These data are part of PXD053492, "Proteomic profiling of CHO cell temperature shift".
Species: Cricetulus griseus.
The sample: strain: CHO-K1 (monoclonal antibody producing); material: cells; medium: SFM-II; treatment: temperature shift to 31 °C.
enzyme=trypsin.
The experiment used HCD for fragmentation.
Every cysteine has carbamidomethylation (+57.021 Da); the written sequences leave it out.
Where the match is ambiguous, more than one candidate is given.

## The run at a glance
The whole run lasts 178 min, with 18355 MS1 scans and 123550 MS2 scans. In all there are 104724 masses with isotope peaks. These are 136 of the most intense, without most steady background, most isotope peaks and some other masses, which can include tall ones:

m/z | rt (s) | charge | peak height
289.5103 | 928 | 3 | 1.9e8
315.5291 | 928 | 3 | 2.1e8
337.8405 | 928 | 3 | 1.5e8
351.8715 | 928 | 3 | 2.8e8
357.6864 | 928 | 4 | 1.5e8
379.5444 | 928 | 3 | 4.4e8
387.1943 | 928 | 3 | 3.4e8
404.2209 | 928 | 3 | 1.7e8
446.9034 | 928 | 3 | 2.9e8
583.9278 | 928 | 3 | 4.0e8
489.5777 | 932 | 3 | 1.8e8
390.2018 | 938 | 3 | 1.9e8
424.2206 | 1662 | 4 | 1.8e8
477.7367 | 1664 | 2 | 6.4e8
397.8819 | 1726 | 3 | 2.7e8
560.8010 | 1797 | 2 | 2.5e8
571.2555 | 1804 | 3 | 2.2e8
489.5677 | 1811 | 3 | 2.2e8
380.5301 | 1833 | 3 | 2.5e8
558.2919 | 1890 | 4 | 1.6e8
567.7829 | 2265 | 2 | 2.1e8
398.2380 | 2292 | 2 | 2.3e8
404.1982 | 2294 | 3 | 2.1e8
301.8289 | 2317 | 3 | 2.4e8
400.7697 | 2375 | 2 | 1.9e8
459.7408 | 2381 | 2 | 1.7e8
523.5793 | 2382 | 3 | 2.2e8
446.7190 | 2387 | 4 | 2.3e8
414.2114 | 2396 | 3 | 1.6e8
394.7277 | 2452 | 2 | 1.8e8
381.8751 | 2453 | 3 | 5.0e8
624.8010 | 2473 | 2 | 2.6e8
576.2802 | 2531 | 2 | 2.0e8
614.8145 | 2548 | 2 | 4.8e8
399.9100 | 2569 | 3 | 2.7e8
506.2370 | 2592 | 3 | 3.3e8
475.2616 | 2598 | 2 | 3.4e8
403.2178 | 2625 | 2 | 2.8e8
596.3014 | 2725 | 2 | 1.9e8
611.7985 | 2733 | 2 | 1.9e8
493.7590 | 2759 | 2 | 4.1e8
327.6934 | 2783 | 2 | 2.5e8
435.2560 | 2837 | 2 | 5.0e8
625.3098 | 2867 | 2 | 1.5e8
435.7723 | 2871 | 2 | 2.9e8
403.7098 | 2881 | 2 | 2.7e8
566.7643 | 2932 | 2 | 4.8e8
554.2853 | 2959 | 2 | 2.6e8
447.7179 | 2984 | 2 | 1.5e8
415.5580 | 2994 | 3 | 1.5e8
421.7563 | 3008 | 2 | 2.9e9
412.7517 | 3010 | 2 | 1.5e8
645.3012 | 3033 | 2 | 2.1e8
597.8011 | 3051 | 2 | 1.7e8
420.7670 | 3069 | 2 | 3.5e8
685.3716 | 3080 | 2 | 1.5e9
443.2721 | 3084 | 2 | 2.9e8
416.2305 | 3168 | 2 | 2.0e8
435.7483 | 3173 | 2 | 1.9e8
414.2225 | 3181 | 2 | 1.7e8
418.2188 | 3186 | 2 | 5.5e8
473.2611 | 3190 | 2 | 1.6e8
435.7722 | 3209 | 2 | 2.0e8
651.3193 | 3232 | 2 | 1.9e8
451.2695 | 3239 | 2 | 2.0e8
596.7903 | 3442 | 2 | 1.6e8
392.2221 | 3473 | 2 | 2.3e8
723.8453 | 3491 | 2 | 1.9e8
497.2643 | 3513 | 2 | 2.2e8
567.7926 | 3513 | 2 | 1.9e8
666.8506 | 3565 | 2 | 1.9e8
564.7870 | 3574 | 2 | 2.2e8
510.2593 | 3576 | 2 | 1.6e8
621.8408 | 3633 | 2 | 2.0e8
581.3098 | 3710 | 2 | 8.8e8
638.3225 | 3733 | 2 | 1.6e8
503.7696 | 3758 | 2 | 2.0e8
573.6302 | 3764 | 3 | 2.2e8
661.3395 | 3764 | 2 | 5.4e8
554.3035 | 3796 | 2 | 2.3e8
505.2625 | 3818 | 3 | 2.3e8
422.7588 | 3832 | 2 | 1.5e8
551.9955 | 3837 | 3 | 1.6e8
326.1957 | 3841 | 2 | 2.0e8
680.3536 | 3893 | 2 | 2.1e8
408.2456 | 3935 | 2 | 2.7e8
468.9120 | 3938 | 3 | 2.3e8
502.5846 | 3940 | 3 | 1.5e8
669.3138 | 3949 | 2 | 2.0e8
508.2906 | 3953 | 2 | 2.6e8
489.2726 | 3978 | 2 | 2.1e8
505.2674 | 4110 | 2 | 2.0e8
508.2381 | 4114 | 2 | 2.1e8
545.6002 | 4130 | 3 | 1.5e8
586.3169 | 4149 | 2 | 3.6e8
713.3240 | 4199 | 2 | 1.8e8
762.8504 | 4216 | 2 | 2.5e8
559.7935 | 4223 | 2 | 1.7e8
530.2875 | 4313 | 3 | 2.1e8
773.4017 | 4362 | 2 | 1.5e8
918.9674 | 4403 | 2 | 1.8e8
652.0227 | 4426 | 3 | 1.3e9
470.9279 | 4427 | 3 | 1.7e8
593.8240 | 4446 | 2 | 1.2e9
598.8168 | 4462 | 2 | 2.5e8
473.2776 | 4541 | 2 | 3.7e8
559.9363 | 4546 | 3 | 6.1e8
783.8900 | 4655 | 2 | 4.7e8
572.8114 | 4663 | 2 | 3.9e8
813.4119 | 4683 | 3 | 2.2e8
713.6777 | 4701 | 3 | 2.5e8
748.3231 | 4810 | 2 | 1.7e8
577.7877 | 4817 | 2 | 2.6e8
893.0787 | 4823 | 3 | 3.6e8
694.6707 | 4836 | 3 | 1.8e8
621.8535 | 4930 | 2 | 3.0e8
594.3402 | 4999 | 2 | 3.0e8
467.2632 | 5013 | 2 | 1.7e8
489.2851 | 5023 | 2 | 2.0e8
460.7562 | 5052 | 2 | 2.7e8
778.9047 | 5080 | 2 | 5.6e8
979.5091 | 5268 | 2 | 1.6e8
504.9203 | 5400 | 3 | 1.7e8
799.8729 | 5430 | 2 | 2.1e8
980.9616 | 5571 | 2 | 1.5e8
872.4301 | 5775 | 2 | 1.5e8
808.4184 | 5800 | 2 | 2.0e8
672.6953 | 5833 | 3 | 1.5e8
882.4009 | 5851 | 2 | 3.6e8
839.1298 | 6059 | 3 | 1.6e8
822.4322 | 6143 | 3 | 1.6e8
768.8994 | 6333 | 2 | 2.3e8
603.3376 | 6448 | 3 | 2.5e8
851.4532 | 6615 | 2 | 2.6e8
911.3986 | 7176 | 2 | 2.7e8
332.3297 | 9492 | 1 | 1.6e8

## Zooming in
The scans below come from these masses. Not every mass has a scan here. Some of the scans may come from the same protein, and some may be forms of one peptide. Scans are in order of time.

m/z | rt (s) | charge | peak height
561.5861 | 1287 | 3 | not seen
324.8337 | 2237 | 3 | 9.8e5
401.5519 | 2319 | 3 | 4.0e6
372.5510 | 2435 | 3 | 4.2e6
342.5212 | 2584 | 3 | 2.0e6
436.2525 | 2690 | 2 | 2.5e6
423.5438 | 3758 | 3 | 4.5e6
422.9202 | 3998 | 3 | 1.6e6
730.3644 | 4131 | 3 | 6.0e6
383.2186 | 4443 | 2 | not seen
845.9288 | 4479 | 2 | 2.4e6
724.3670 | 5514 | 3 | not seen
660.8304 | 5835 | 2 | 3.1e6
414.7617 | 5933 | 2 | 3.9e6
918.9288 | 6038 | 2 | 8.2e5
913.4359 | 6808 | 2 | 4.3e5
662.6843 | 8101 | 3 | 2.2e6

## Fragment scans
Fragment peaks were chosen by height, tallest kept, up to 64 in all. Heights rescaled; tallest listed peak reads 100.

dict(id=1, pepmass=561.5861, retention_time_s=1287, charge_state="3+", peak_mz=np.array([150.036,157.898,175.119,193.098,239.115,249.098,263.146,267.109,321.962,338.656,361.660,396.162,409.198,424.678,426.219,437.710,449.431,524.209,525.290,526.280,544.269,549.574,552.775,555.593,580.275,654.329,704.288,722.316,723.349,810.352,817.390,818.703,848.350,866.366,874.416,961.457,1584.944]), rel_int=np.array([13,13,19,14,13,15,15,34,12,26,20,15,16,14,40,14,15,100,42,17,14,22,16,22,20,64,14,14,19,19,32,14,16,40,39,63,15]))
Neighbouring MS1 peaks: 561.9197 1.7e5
What each peak is:
y1 +R	175.119
y3 +HN	426.219
y4 +V	525.290
y4 2+	263.146
y5 +E	654.329
y6 +Y	817.390
y6 2+	409.198
y7 +G	874.416
y7 2+	437.710
y8 +S	961.457
y10 2+ +PT	580.275
b2 +HE	267.109
b4 +EQ	524.209
b6 +PT	722.316
b6 2+	361.660
b8 +SG	866.366
b2-H2O	249.098
b6-H2O	704.288
b7-H2O 2+	396.162
b8-H2O	848.350
b8-H2O 2+	424.678
a2	239.115
precursor-H2O 3+	555.593
Leading candidate: HEEQPTSGYEVHNR
Confidence: very strong, 99%
Source protein: Zona occludens protein 1 (Tjp1, A0A9J7JLA0)

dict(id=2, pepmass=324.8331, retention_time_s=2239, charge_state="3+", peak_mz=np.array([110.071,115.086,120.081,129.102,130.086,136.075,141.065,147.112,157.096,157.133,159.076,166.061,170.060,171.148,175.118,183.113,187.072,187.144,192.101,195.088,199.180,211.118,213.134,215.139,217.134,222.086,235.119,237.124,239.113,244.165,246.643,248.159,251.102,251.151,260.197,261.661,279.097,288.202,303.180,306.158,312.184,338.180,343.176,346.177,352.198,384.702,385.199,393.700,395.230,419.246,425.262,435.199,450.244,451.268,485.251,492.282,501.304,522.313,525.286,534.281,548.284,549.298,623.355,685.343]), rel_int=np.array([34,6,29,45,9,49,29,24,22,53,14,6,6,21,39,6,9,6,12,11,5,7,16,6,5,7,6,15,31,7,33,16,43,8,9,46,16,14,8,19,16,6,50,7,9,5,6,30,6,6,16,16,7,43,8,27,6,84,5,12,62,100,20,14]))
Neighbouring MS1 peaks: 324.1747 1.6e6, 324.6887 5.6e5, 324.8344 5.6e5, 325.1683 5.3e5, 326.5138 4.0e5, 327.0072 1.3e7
What each peak is:
y1 +R	175.118
y2 +L	288.202
y3 +H	425.262
y3 2+	213.134
y4 +P	522.313
y4 2+	261.661
y5 +T	623.355
y5 2+	312.184
b2 +AD	187.072
y5-H2O 2+	303.180
y6-NH3 2+	385.199
a2	159.076
imm H	110.071
imm Y	136.075
Leading candidate: ADYTPHLR
Confidence: very strong, 99%
Source protein: Stalled ribosome sensor GCN1 (Gcn1, A0A8C2LJ24)

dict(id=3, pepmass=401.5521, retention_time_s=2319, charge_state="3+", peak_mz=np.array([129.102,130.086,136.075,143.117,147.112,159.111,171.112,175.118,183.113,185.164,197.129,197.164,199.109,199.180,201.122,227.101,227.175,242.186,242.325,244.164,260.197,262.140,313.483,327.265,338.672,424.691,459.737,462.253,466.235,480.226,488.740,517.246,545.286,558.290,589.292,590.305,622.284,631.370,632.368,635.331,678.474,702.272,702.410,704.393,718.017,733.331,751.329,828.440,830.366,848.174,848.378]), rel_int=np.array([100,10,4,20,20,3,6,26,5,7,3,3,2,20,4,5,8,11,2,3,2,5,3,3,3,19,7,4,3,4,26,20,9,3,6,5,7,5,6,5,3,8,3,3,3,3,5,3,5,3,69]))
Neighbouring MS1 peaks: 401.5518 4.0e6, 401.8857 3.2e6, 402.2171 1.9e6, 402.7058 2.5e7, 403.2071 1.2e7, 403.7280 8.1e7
What each peak is:
y1 +K	147.112
y2 +D	262.140
y4 +SL	462.253
y5 +C	622.284
y6 +E	751.329
y7 +P	848.378
y7 2+	424.691
y8 2+ +K	488.740
y9 2+ +L	545.286
b2 +LL	227.175
b7	828.440
y1-H2O	129.102
y1-NH3	130.086
y6-H2O	733.331
y7-H2O	830.366
y8-NH3 2+	480.226
a2	199.180
internal-SL-H2O	183.113
internal-PE-CO	199.109
internal-SL	201.122
internal-PE	227.101
internal-LK	242.186
internal-PECSLD	702.272
Leading candidate: LLKPECSLDK
Confidence: very strong, 99%
Source protein: Stalled ribosome sensor GCN1 (Gcn1, A0A8C2LJ24)

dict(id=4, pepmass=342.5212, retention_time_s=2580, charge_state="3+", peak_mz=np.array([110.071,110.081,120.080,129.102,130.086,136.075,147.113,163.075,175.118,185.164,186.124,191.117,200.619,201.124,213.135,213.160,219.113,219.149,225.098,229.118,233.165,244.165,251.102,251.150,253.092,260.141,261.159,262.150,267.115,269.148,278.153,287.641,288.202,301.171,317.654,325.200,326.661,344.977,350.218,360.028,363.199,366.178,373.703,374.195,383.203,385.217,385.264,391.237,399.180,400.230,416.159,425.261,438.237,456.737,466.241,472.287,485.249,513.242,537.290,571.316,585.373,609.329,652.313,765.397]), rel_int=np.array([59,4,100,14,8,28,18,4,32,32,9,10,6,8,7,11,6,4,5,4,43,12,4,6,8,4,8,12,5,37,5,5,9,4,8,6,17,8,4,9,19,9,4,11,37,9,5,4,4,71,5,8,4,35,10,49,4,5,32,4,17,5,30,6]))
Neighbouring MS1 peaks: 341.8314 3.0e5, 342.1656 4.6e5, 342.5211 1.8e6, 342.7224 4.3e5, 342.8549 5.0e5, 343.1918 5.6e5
What each peak is:
y1 +R	175.118
y3 +PQ	400.230
y3 2+	200.619
y4 +H	537.290
y4 2+	269.148
y5 +D	652.313
y5 2+	326.661
y6 +L	765.397
y6 2+	383.203
y7 2+ +F	456.737
b2 +LF	261.159
y5-H2O 2+	317.654
y6-H2O 2+	374.195
a2	233.165
internal-LD-CO	201.124
internal-DH-CO	225.098
internal-LD	229.118
internal-DH	253.092
internal-LDH	366.178
internal-FLDH	513.242
imm H	110.071
imm F	120.080
Leading candidate: LFLDHPQR
Confidence: very strong, 99%
Source protein: Stalled ribosome sensor GCN1 (Gcn1, A0A8C2LJ24)

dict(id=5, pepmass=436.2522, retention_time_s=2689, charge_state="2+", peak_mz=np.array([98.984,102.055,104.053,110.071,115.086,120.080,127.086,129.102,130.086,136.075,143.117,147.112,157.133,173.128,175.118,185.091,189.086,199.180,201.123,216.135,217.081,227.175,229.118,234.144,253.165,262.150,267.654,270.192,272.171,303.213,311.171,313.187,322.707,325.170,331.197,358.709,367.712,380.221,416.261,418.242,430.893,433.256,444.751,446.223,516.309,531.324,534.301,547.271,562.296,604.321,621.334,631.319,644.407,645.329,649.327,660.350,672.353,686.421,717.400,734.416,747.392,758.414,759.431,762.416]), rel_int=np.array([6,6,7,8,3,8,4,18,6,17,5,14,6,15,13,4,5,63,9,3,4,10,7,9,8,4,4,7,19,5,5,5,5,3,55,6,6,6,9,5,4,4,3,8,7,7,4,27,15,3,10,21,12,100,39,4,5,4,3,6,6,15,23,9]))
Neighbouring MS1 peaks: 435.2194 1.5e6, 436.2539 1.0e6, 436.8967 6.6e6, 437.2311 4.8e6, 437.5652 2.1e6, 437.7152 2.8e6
What each peak is:
y1 +R	175.118
y3 +LQ	416.261
y6 +GGD	645.329
y7 +I	758.414
b2 +LI	227.175
a2	199.180
Leading candidate: LIGGDLQR
Confidence: strong, 95%
Source protein: Small ribosomal subunit protein mS39 (Ptcd3, A0A8C2LV87)
Likely co-fragmented peptide: IRYESLTDPSK (3+), giving y1 147.112, y2 234.144, b2 270.192, y3 331.197, b3 433.256, y4 446.223, y5 547.271, b4 562.296, b5 649.327, y6 660.350, b6 762.416

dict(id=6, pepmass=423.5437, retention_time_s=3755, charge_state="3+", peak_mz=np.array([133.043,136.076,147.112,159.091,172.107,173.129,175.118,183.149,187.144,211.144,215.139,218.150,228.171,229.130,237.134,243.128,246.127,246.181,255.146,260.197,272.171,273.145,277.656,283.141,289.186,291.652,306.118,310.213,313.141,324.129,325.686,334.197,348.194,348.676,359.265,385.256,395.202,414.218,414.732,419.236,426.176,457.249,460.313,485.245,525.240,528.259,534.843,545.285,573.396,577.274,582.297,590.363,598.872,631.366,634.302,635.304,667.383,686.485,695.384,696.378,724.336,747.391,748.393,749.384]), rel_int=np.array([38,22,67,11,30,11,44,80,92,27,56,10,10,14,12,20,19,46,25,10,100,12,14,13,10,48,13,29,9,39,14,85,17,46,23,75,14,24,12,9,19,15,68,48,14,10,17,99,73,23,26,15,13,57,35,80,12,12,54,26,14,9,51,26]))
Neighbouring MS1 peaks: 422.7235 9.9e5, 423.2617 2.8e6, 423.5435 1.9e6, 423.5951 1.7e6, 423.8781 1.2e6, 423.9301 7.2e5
What each peak is:
y1 +R	175.118
y2 +P	272.171
y3 +L	385.256
y4 +C	545.285
y4 2+	273.145
y6 +GF	749.384
b3 +GEH	324.129
b6 +VPG	577.274
b7 +F	724.336
y2-NH3	255.146
y4-NH3	528.259
b3-H2O	306.118
imm C(cam)	133.043
Leading candidate: GEHVPGFCLPR
Confidence: very strong, 99%
Source protein: Stalled ribosome sensor GCN1 (Gcn1, A0A8C2LJ24)
Likely co-fragmented peptide: AQREPLLTLVK (3+), giving y1 147.112, y2 246.181, y3 359.265, y4 460.313, b4 485.245, y5 573.396, b5 582.297, b6 695.384

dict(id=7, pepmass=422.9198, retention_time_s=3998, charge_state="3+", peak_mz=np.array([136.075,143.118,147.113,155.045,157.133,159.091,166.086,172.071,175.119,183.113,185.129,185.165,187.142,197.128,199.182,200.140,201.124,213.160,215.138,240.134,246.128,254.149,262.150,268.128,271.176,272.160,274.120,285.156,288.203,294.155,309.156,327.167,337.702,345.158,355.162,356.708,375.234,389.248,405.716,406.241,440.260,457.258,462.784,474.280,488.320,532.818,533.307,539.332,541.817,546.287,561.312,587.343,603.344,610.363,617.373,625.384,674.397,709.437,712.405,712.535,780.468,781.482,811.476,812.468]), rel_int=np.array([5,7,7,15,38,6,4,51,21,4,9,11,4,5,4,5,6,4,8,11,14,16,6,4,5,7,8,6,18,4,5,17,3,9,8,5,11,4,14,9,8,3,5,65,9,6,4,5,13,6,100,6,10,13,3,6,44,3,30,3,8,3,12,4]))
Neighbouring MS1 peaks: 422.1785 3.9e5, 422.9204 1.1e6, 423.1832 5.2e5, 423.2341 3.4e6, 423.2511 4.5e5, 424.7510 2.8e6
What each peak is:
y1 +R	175.119
y2 +L	288.203
y3 +T	389.248
y4 +V	488.320
y5 +H	625.384
y6 +S	712.405
y6 2+	356.708
y7 +V	811.476
y7 2+	406.241
y8 2+ +L	462.784
y10 2+ +GT	541.817
b2 +AL	185.129
y2-NH3	271.176
y10-H2O 2+	532.818
y10-NH3 2+	533.307
a2	157.133
internal-LGT-H2O	254.149
internal-LGT	272.160
Leading candidate: ALGTLVSHVTLR
Confidence: very strong, 99%
Source protein: Stalled ribosome sensor GCN1 (Gcn1, A0A8C2LJ24)
Likely co-fragmented peptide: GNLSWLR (2+), giving b2 172.071, b3 285.156, y3 474.280, y4 561.312, y5 674.397

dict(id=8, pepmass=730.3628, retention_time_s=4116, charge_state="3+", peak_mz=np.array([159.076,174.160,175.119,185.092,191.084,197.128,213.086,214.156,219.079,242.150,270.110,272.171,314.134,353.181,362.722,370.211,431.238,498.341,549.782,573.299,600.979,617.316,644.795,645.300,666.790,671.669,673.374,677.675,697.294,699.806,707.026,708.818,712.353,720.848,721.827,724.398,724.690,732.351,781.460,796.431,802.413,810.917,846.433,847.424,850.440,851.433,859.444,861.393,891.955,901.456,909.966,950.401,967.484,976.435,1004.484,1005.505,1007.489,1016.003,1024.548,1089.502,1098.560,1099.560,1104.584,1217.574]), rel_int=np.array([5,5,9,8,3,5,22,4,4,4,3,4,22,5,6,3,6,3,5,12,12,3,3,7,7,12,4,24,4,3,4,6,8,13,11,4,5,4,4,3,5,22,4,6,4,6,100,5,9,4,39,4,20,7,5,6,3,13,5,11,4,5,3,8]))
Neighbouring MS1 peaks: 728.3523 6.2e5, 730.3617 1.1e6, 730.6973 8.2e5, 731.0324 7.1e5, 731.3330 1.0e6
What each peak is:
y1 +R	175.119
y2 +P	272.171
y4 +LL	498.341
y6 2+ +PE	362.722
y7 +G	781.460
y9 +EN	1024.548
y14 2+	810.917
y15 2+ +P	859.444
y16 2+ +T	909.966
y17 2+ +D	967.484
y18 2+ +P	1016.003
y18 3+	677.675
b2 +AS	159.076
y14-NH3 2+	802.413
y15-H2O 2+	850.440
y16-NH3 2+	901.456
y18-NH3 2+	1007.489
precursor-NH3 3+	724.690
internal-SP	185.092
internal-PD	213.086
internal-PDT	314.134
Leading candidate: ASPDTPPERVDENGPELLPR
Confidence: very strong, 99%
Source protein: Stalled ribosome sensor GCN1 (Gcn1, A0A8C2LJ24)

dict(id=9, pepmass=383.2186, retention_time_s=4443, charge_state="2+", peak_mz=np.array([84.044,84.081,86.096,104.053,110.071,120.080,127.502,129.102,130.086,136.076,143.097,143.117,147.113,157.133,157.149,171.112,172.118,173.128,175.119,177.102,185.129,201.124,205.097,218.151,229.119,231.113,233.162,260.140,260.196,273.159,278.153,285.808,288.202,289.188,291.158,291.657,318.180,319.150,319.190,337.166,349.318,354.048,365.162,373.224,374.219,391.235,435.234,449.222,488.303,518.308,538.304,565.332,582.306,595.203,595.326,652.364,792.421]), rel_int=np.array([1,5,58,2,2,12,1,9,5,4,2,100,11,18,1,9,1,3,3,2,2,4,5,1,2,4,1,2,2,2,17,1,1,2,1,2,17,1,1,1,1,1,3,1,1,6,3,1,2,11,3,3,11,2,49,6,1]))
What each peak is:
y1 +K	147.113
y2 +M	278.153
y3 +L	391.235
y4 +F	538.304
y5 +G	595.326
b2 +GI	171.112
y1-H2O	129.102
y1-NH3	130.086
y2-H2O	260.140
y3-H2O	373.224
a2	143.117
internal-GF-CO	177.102
internal-GF	205.097
internal-IGF	318.180
internal-GFLM	449.222
imm K-NH3	84.081
imm L/I	86.096
imm M	104.053
imm F	120.080
Leading candidate: GIGFLMK
Confidence: very strong, 98%
Source protein: Stalled ribosome sensor GCN1 (Gcn1, A0A8C2LJ24)

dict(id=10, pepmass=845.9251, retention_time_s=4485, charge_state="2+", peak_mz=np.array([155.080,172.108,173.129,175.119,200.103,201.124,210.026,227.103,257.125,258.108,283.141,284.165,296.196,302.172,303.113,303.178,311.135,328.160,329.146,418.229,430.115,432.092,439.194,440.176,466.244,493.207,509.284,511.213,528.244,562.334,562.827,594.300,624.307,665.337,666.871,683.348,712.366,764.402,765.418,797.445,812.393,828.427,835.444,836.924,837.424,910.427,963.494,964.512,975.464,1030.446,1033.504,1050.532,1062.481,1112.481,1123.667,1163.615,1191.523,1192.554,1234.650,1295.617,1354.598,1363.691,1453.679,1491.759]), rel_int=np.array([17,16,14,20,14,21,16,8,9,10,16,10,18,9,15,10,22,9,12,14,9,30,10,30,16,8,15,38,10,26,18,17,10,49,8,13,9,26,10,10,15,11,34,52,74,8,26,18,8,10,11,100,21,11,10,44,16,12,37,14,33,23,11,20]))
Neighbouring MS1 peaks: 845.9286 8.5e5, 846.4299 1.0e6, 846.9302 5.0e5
What each peak is:
y1 +R	175.119
y2 +Q	303.178
y3 +Y	466.244
y4 +Q	594.300
y5 +A	665.337
y6 +V	764.402
y7 +A	835.444
y8 +Q	963.494
y9 +S	1050.532
y10 +L	1163.615
y11 +A	1234.650
y12 +E	1363.691
y14 +GA	1491.759
b2 +QA	200.103
b3 +G	257.125
b4 +A	328.160
b6 +EA	528.244
y9-NH3	1033.504
b4-NH3	311.135
b5-H2O	439.194
b5-NH3	440.176
b6-NH3	511.213
b7-NH3	624.307
b10-NH3	910.427
a2	172.108
precursor-H2O 2+	836.924
precursor-NH3 2+	837.424
internal-LS-CO	173.129
internal-LS	201.124
internal-GAE	258.108
internal-AGAE	329.146
Leading candidate: QAGAEALSQAVAQYQR
Confidence: very strong, 99%
Source protein: Stalled ribosome sensor GCN1 (Gcn1, A0A8C2LJ24)

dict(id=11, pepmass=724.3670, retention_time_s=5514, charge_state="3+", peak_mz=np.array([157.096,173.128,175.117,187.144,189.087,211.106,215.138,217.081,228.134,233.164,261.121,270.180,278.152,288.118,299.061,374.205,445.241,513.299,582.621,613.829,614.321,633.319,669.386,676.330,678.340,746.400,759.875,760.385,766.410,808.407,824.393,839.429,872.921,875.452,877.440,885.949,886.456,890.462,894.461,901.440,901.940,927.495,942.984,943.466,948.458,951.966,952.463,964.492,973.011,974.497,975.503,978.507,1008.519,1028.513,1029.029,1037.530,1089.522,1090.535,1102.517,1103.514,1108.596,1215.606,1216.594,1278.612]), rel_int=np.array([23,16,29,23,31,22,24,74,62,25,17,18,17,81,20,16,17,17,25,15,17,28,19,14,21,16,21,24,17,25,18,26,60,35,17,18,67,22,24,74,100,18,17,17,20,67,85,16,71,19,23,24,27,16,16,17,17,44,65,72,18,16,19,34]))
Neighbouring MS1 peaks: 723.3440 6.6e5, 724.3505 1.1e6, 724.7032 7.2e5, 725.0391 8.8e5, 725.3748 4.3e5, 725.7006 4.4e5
What each peak is:
y10	1102.517
y11 +L	1215.606
y17 2+	885.949
b2 +SE	217.081
b3 +A	288.118
b7	614.321
y17-NH3 2+	877.440
a2	189.087
y10 13C	1103.514
Leading candidate: SEALGVGDVKLPLEMNAQGDK
Confidence: strong, 90%
Source protein: Testin (Tes, G3H9I6)

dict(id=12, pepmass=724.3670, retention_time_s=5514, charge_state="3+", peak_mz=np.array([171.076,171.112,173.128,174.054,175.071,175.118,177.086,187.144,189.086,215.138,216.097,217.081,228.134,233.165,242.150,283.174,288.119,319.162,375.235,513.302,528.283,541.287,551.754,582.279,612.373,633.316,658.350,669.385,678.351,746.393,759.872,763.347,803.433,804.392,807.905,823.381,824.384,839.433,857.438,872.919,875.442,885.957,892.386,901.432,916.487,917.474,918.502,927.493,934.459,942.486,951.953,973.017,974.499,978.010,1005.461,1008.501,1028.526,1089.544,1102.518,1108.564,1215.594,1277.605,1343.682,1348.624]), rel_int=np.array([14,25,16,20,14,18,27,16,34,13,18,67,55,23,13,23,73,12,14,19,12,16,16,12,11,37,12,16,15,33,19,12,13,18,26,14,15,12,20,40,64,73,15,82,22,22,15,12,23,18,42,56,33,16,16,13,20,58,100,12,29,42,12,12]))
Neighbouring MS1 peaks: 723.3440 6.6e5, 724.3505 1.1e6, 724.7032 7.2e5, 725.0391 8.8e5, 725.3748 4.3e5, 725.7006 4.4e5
Same precursor as scan 11 and at about the same time. Recurring here: scan 11's b2, b3, y10, y11 and y17 2+.
What each peak is:
y3 +GDK	319.162
y7	763.347
y8 +E	892.386
y9 +L	1005.461
y10 +P	1102.518
y10 2+	551.754
y11 +L	1215.594
y12 +K	1343.682
y15 2+ +GDV	807.905
y16 2+ +V	857.438
y17 2+ +G	885.957
y18 2+ +L	942.486
y19 2+ +A	978.010
b2 +SE	217.081
b3 +A	288.119
a2	189.086
internal-ALG	242.150
Leading candidate: SEALGVGDVKLPLEMNAQGDK
Confidence: very strong, 99%
Source protein: Testin (Tes, G3H9I6)
Likely co-fragmented peptide: VAGMDVELTVEER (2+), giving b2 171.112, y1 175.118, b3 228.134, y5 633.316, y7 875.442, y11 1277.605

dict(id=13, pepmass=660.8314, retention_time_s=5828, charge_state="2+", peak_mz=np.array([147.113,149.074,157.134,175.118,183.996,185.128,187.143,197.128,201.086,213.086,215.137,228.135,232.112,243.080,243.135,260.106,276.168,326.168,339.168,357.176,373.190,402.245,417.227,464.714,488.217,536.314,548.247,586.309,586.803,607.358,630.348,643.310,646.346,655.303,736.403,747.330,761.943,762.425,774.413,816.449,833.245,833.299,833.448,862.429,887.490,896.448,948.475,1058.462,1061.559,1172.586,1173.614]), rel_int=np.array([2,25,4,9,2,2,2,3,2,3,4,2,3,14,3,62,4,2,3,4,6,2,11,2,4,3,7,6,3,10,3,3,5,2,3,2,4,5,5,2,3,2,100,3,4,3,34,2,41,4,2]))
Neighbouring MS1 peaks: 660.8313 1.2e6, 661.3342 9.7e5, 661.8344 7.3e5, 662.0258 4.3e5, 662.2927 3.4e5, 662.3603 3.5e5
What each peak is:
y1 +R	175.118
y2 +T	276.168
y4 +FI	536.314
y5 +A	607.358
y6 +E	736.403
y7 +P	833.448
y7 2+	417.227
y8 +D	948.475
y9 +I	1061.559
b2 +MQ	260.106
b3 +I	373.190
b4 +D	488.217
y10-NH3	1172.586
y10-H2O 2+	586.309
y10-NH3 2+	586.803
b2-NH3	243.080
a2	232.112
internal-IT-CO	187.143
internal-IT-H2O	197.128
internal-EA	201.086
internal-DP	213.086
internal-IT	215.137
internal-IDP	326.168
internal-QID	357.176
Leading candidate: MQIDPEAFITR
Confidence: very strong, 99%
Source protein: Stalled ribosome sensor GCN1 (Gcn1, A0A8C2LJ24)

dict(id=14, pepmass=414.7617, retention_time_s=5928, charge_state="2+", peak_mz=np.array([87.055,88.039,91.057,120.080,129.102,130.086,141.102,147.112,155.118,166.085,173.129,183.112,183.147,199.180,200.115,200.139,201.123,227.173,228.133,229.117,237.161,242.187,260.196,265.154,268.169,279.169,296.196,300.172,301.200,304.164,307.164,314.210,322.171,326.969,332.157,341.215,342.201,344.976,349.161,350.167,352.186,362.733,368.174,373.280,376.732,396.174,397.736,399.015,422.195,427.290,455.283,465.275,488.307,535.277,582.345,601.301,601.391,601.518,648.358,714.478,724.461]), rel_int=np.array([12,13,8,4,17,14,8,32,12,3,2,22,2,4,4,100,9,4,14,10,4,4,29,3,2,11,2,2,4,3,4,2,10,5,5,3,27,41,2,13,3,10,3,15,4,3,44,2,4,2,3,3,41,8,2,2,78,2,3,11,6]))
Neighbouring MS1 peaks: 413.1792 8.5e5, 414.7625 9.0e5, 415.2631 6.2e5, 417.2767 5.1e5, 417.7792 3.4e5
What each peak is:
y1 +K	147.112
y2 +L	260.196
y3 +I	373.280
y4 +D	488.307
y5 +L	601.391
y5 2+	301.200
y6 +L	714.478
b2 +NL	228.133
b3 +L	341.215
y1-H2O	129.102
y1-NH3	130.086
y2-H2O	242.187
a1	87.055
a2	200.139
internal-LL-CO	199.180
internal-LD-CO	201.123
internal-LL	227.173
internal-LD	229.117
internal-LLD	342.201
internal-LLDI	455.283
imm D	88.039
Leading candidate: NLLDILK
Confidence: weak, 50%
Lower-ranked matches: NILDLLK (weak, 50%)
The sequence fits with Ile and with Leu.
Source protein: Small ribosomal subunit protein mS39 (Ptcd3, A0A8C2LV87)

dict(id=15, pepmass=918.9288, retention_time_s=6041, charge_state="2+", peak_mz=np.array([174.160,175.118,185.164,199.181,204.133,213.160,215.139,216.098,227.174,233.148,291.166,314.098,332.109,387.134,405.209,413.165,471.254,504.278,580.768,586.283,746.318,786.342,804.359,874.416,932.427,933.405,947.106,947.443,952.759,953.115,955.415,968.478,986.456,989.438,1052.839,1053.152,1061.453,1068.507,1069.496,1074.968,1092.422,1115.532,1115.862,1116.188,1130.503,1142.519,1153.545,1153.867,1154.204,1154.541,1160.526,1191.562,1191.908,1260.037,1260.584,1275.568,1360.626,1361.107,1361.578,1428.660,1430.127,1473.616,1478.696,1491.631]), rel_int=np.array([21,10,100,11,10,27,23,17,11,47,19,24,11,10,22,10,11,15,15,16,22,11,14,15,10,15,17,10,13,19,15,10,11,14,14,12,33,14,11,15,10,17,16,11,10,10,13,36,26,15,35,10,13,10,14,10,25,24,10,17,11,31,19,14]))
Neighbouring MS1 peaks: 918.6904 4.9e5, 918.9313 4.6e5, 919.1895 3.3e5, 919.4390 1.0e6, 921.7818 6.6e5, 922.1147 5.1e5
What each peak is:
y2 +LT	233.148
b5	471.254
b6 +D	586.283
b8 +SM	804.359
b9 +E	933.405
b10 +Q	1061.453
b11 +V	1160.526
b12 +D	1275.568
b14 +DT	1491.631
y2-H2O	215.139
b8-H2O	786.342
b11-H2O	1142.519
b14-H2O	1473.616
internal-DDT-H2O	314.098
internal-DDT	332.109
Leading candidate: LASQADSMEQVDDTILT
Confidence: very strong, 99%
Source protein: Stalled ribosome sensor GCN1 (Gcn1, A0A8C2LJ24)

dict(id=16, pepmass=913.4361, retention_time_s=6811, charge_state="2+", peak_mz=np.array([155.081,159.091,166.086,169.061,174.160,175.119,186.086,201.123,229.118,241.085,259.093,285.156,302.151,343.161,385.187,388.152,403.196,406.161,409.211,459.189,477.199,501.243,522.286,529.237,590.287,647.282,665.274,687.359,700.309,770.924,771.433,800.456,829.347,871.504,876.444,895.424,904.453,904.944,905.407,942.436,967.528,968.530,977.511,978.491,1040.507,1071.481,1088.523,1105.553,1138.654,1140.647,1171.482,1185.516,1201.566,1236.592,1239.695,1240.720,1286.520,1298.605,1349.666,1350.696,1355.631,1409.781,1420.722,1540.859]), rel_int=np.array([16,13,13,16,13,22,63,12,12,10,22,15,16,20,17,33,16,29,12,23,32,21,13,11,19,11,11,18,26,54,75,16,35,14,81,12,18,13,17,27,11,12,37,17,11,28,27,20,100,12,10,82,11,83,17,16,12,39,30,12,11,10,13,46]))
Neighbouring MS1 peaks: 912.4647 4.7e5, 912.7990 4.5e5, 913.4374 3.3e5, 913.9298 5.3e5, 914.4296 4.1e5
What each peak is:
y3 +FDK	409.211
y4 +L	522.286
y8	876.444
y9 +T	977.511
y10 +Q	1105.553
y11 +M	1236.592
y12 +I	1349.666
y13 +A	1420.722
b2 +EE	259.093
b3 +F	406.161
b4 +A	477.199
b5 +I	590.287
y10-NH3	1088.523
b2-H2O	241.085
b3-H2O	388.152
b4-H2O	459.189
Leading candidate: EEFAIMQTPAGELFDK
Confidence: very strong, 99%
Source protein: Stalled ribosome sensor GCN1 (Gcn1, A0A8C2LJ24)
Likely co-fragmented peptide: LDNWLNELETYCTR (2+), giving y1 175.119, b2 229.118, b3 343.161, y5 700.309, y6 829.347, y7 942.436, y8 1071.481, y9 1185.516, y10 1298.605

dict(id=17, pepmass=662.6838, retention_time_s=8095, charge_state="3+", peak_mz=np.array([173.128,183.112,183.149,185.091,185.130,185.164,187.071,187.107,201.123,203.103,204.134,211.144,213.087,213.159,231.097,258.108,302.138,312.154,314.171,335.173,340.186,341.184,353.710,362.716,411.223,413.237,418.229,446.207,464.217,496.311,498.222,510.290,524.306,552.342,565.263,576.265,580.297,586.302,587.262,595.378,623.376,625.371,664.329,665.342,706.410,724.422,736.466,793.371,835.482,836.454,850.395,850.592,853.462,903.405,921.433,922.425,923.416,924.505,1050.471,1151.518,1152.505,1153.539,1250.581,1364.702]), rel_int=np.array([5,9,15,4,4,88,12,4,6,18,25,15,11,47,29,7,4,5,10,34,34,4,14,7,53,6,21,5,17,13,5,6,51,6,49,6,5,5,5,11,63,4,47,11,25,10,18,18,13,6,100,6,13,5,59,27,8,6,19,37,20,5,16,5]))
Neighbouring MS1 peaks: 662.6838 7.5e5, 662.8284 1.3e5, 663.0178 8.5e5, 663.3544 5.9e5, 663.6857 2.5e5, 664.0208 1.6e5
What each peak is:
y2 +GK	204.134
y3 +M	335.173
y4 +E	464.217
y5 +T	565.263
y6 +V	664.329
y7 +E	793.371
y8 +G	850.395
y9 +A	921.433
y10 +E	1050.471
y11 +T	1151.518
y11 2+	576.265
y12 +V	1250.581
b2 +VL	213.159
b5 +PLE	552.342
b6 +A	623.376
b7 +L	736.466
y2-NH3	187.107
y4-H2O	446.207
a2	185.164
a6	595.378
internal-VT-CO	173.128
internal-VT-H2O	183.112
internal-LP-CO	183.149
internal-AL	185.130
internal-GE	187.071
internal-VT	201.123
internal-TE-CO	203.103
internal-LP	211.144
internal-TE-H2O	213.087
internal-TE	231.097
internal-EAG	258.108
internal-LEA	314.171
internal-PLE	340.186
internal-PLEA	411.223
internal-EALV	413.237
internal-PLEAL	524.306
Leading candidate: VLPLEALVTEAGEVTEMGK
Confidence: very strong, 99%
Source protein: Stalled ribosome sensor GCN1 (Gcn1, A0A8C2LJ24)

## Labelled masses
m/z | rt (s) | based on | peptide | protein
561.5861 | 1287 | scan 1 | HEEQPTSGYEVHNR | Tjp1
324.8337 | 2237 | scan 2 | ADYTPHLR | Gcn1
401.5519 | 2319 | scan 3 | LLKPECSLDK | Gcn1
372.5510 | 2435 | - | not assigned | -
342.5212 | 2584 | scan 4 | LFLDHPQR | Gcn1
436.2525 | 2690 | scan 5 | LIGGDLQR | Ptcd3
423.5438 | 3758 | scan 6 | GEHVPGFCLPR | Gcn1
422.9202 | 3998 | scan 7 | ALGTLVSHVTLR | Gcn1
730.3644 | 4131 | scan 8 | ASPDTPPERVDENGPELLPR | Gcn1
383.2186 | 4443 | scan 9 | GIGFLMK | Gcn1
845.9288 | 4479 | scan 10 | QAGAEALSQAVAQYQR | Gcn1
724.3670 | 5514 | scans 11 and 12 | SEALGVGDVKLPLEMNAQGDK | Tes
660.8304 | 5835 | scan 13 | MQIDPEAFITR | Gcn1
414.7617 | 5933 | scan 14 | NLLDILK (I or L uncertain) | Ptcd3
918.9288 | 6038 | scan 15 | LASQADSMEQVDDTILT | Gcn1
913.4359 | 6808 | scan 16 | EEFAIMQTPAGELFDK | Gcn1
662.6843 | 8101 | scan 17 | VLPLEALVTEAGEVTEMGK | Gcn1

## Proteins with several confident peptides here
- Scans 2, 3, 4, 6, 7, 8, 9, 10, 13, 15, 16 and 17: 12 peptides of Stalled ribosome sensor GCN1 (Gcn1, A0A8C2LJ24). These scans cover residues 549-556, 617-635, 694-704, 761-776, 915-936, 1019-1038, 1178-1193, 2185-2192, 2249-2259, 2532-2538 and 2656-2672 of its 2672 residues.
- Scans 5 and 14: 2 peptides of Small ribosomal subunit protein mS39 (Ptcd3, A0A8C2LV87). These scans cover residues 313-319 and 445-452 of its 688 residues.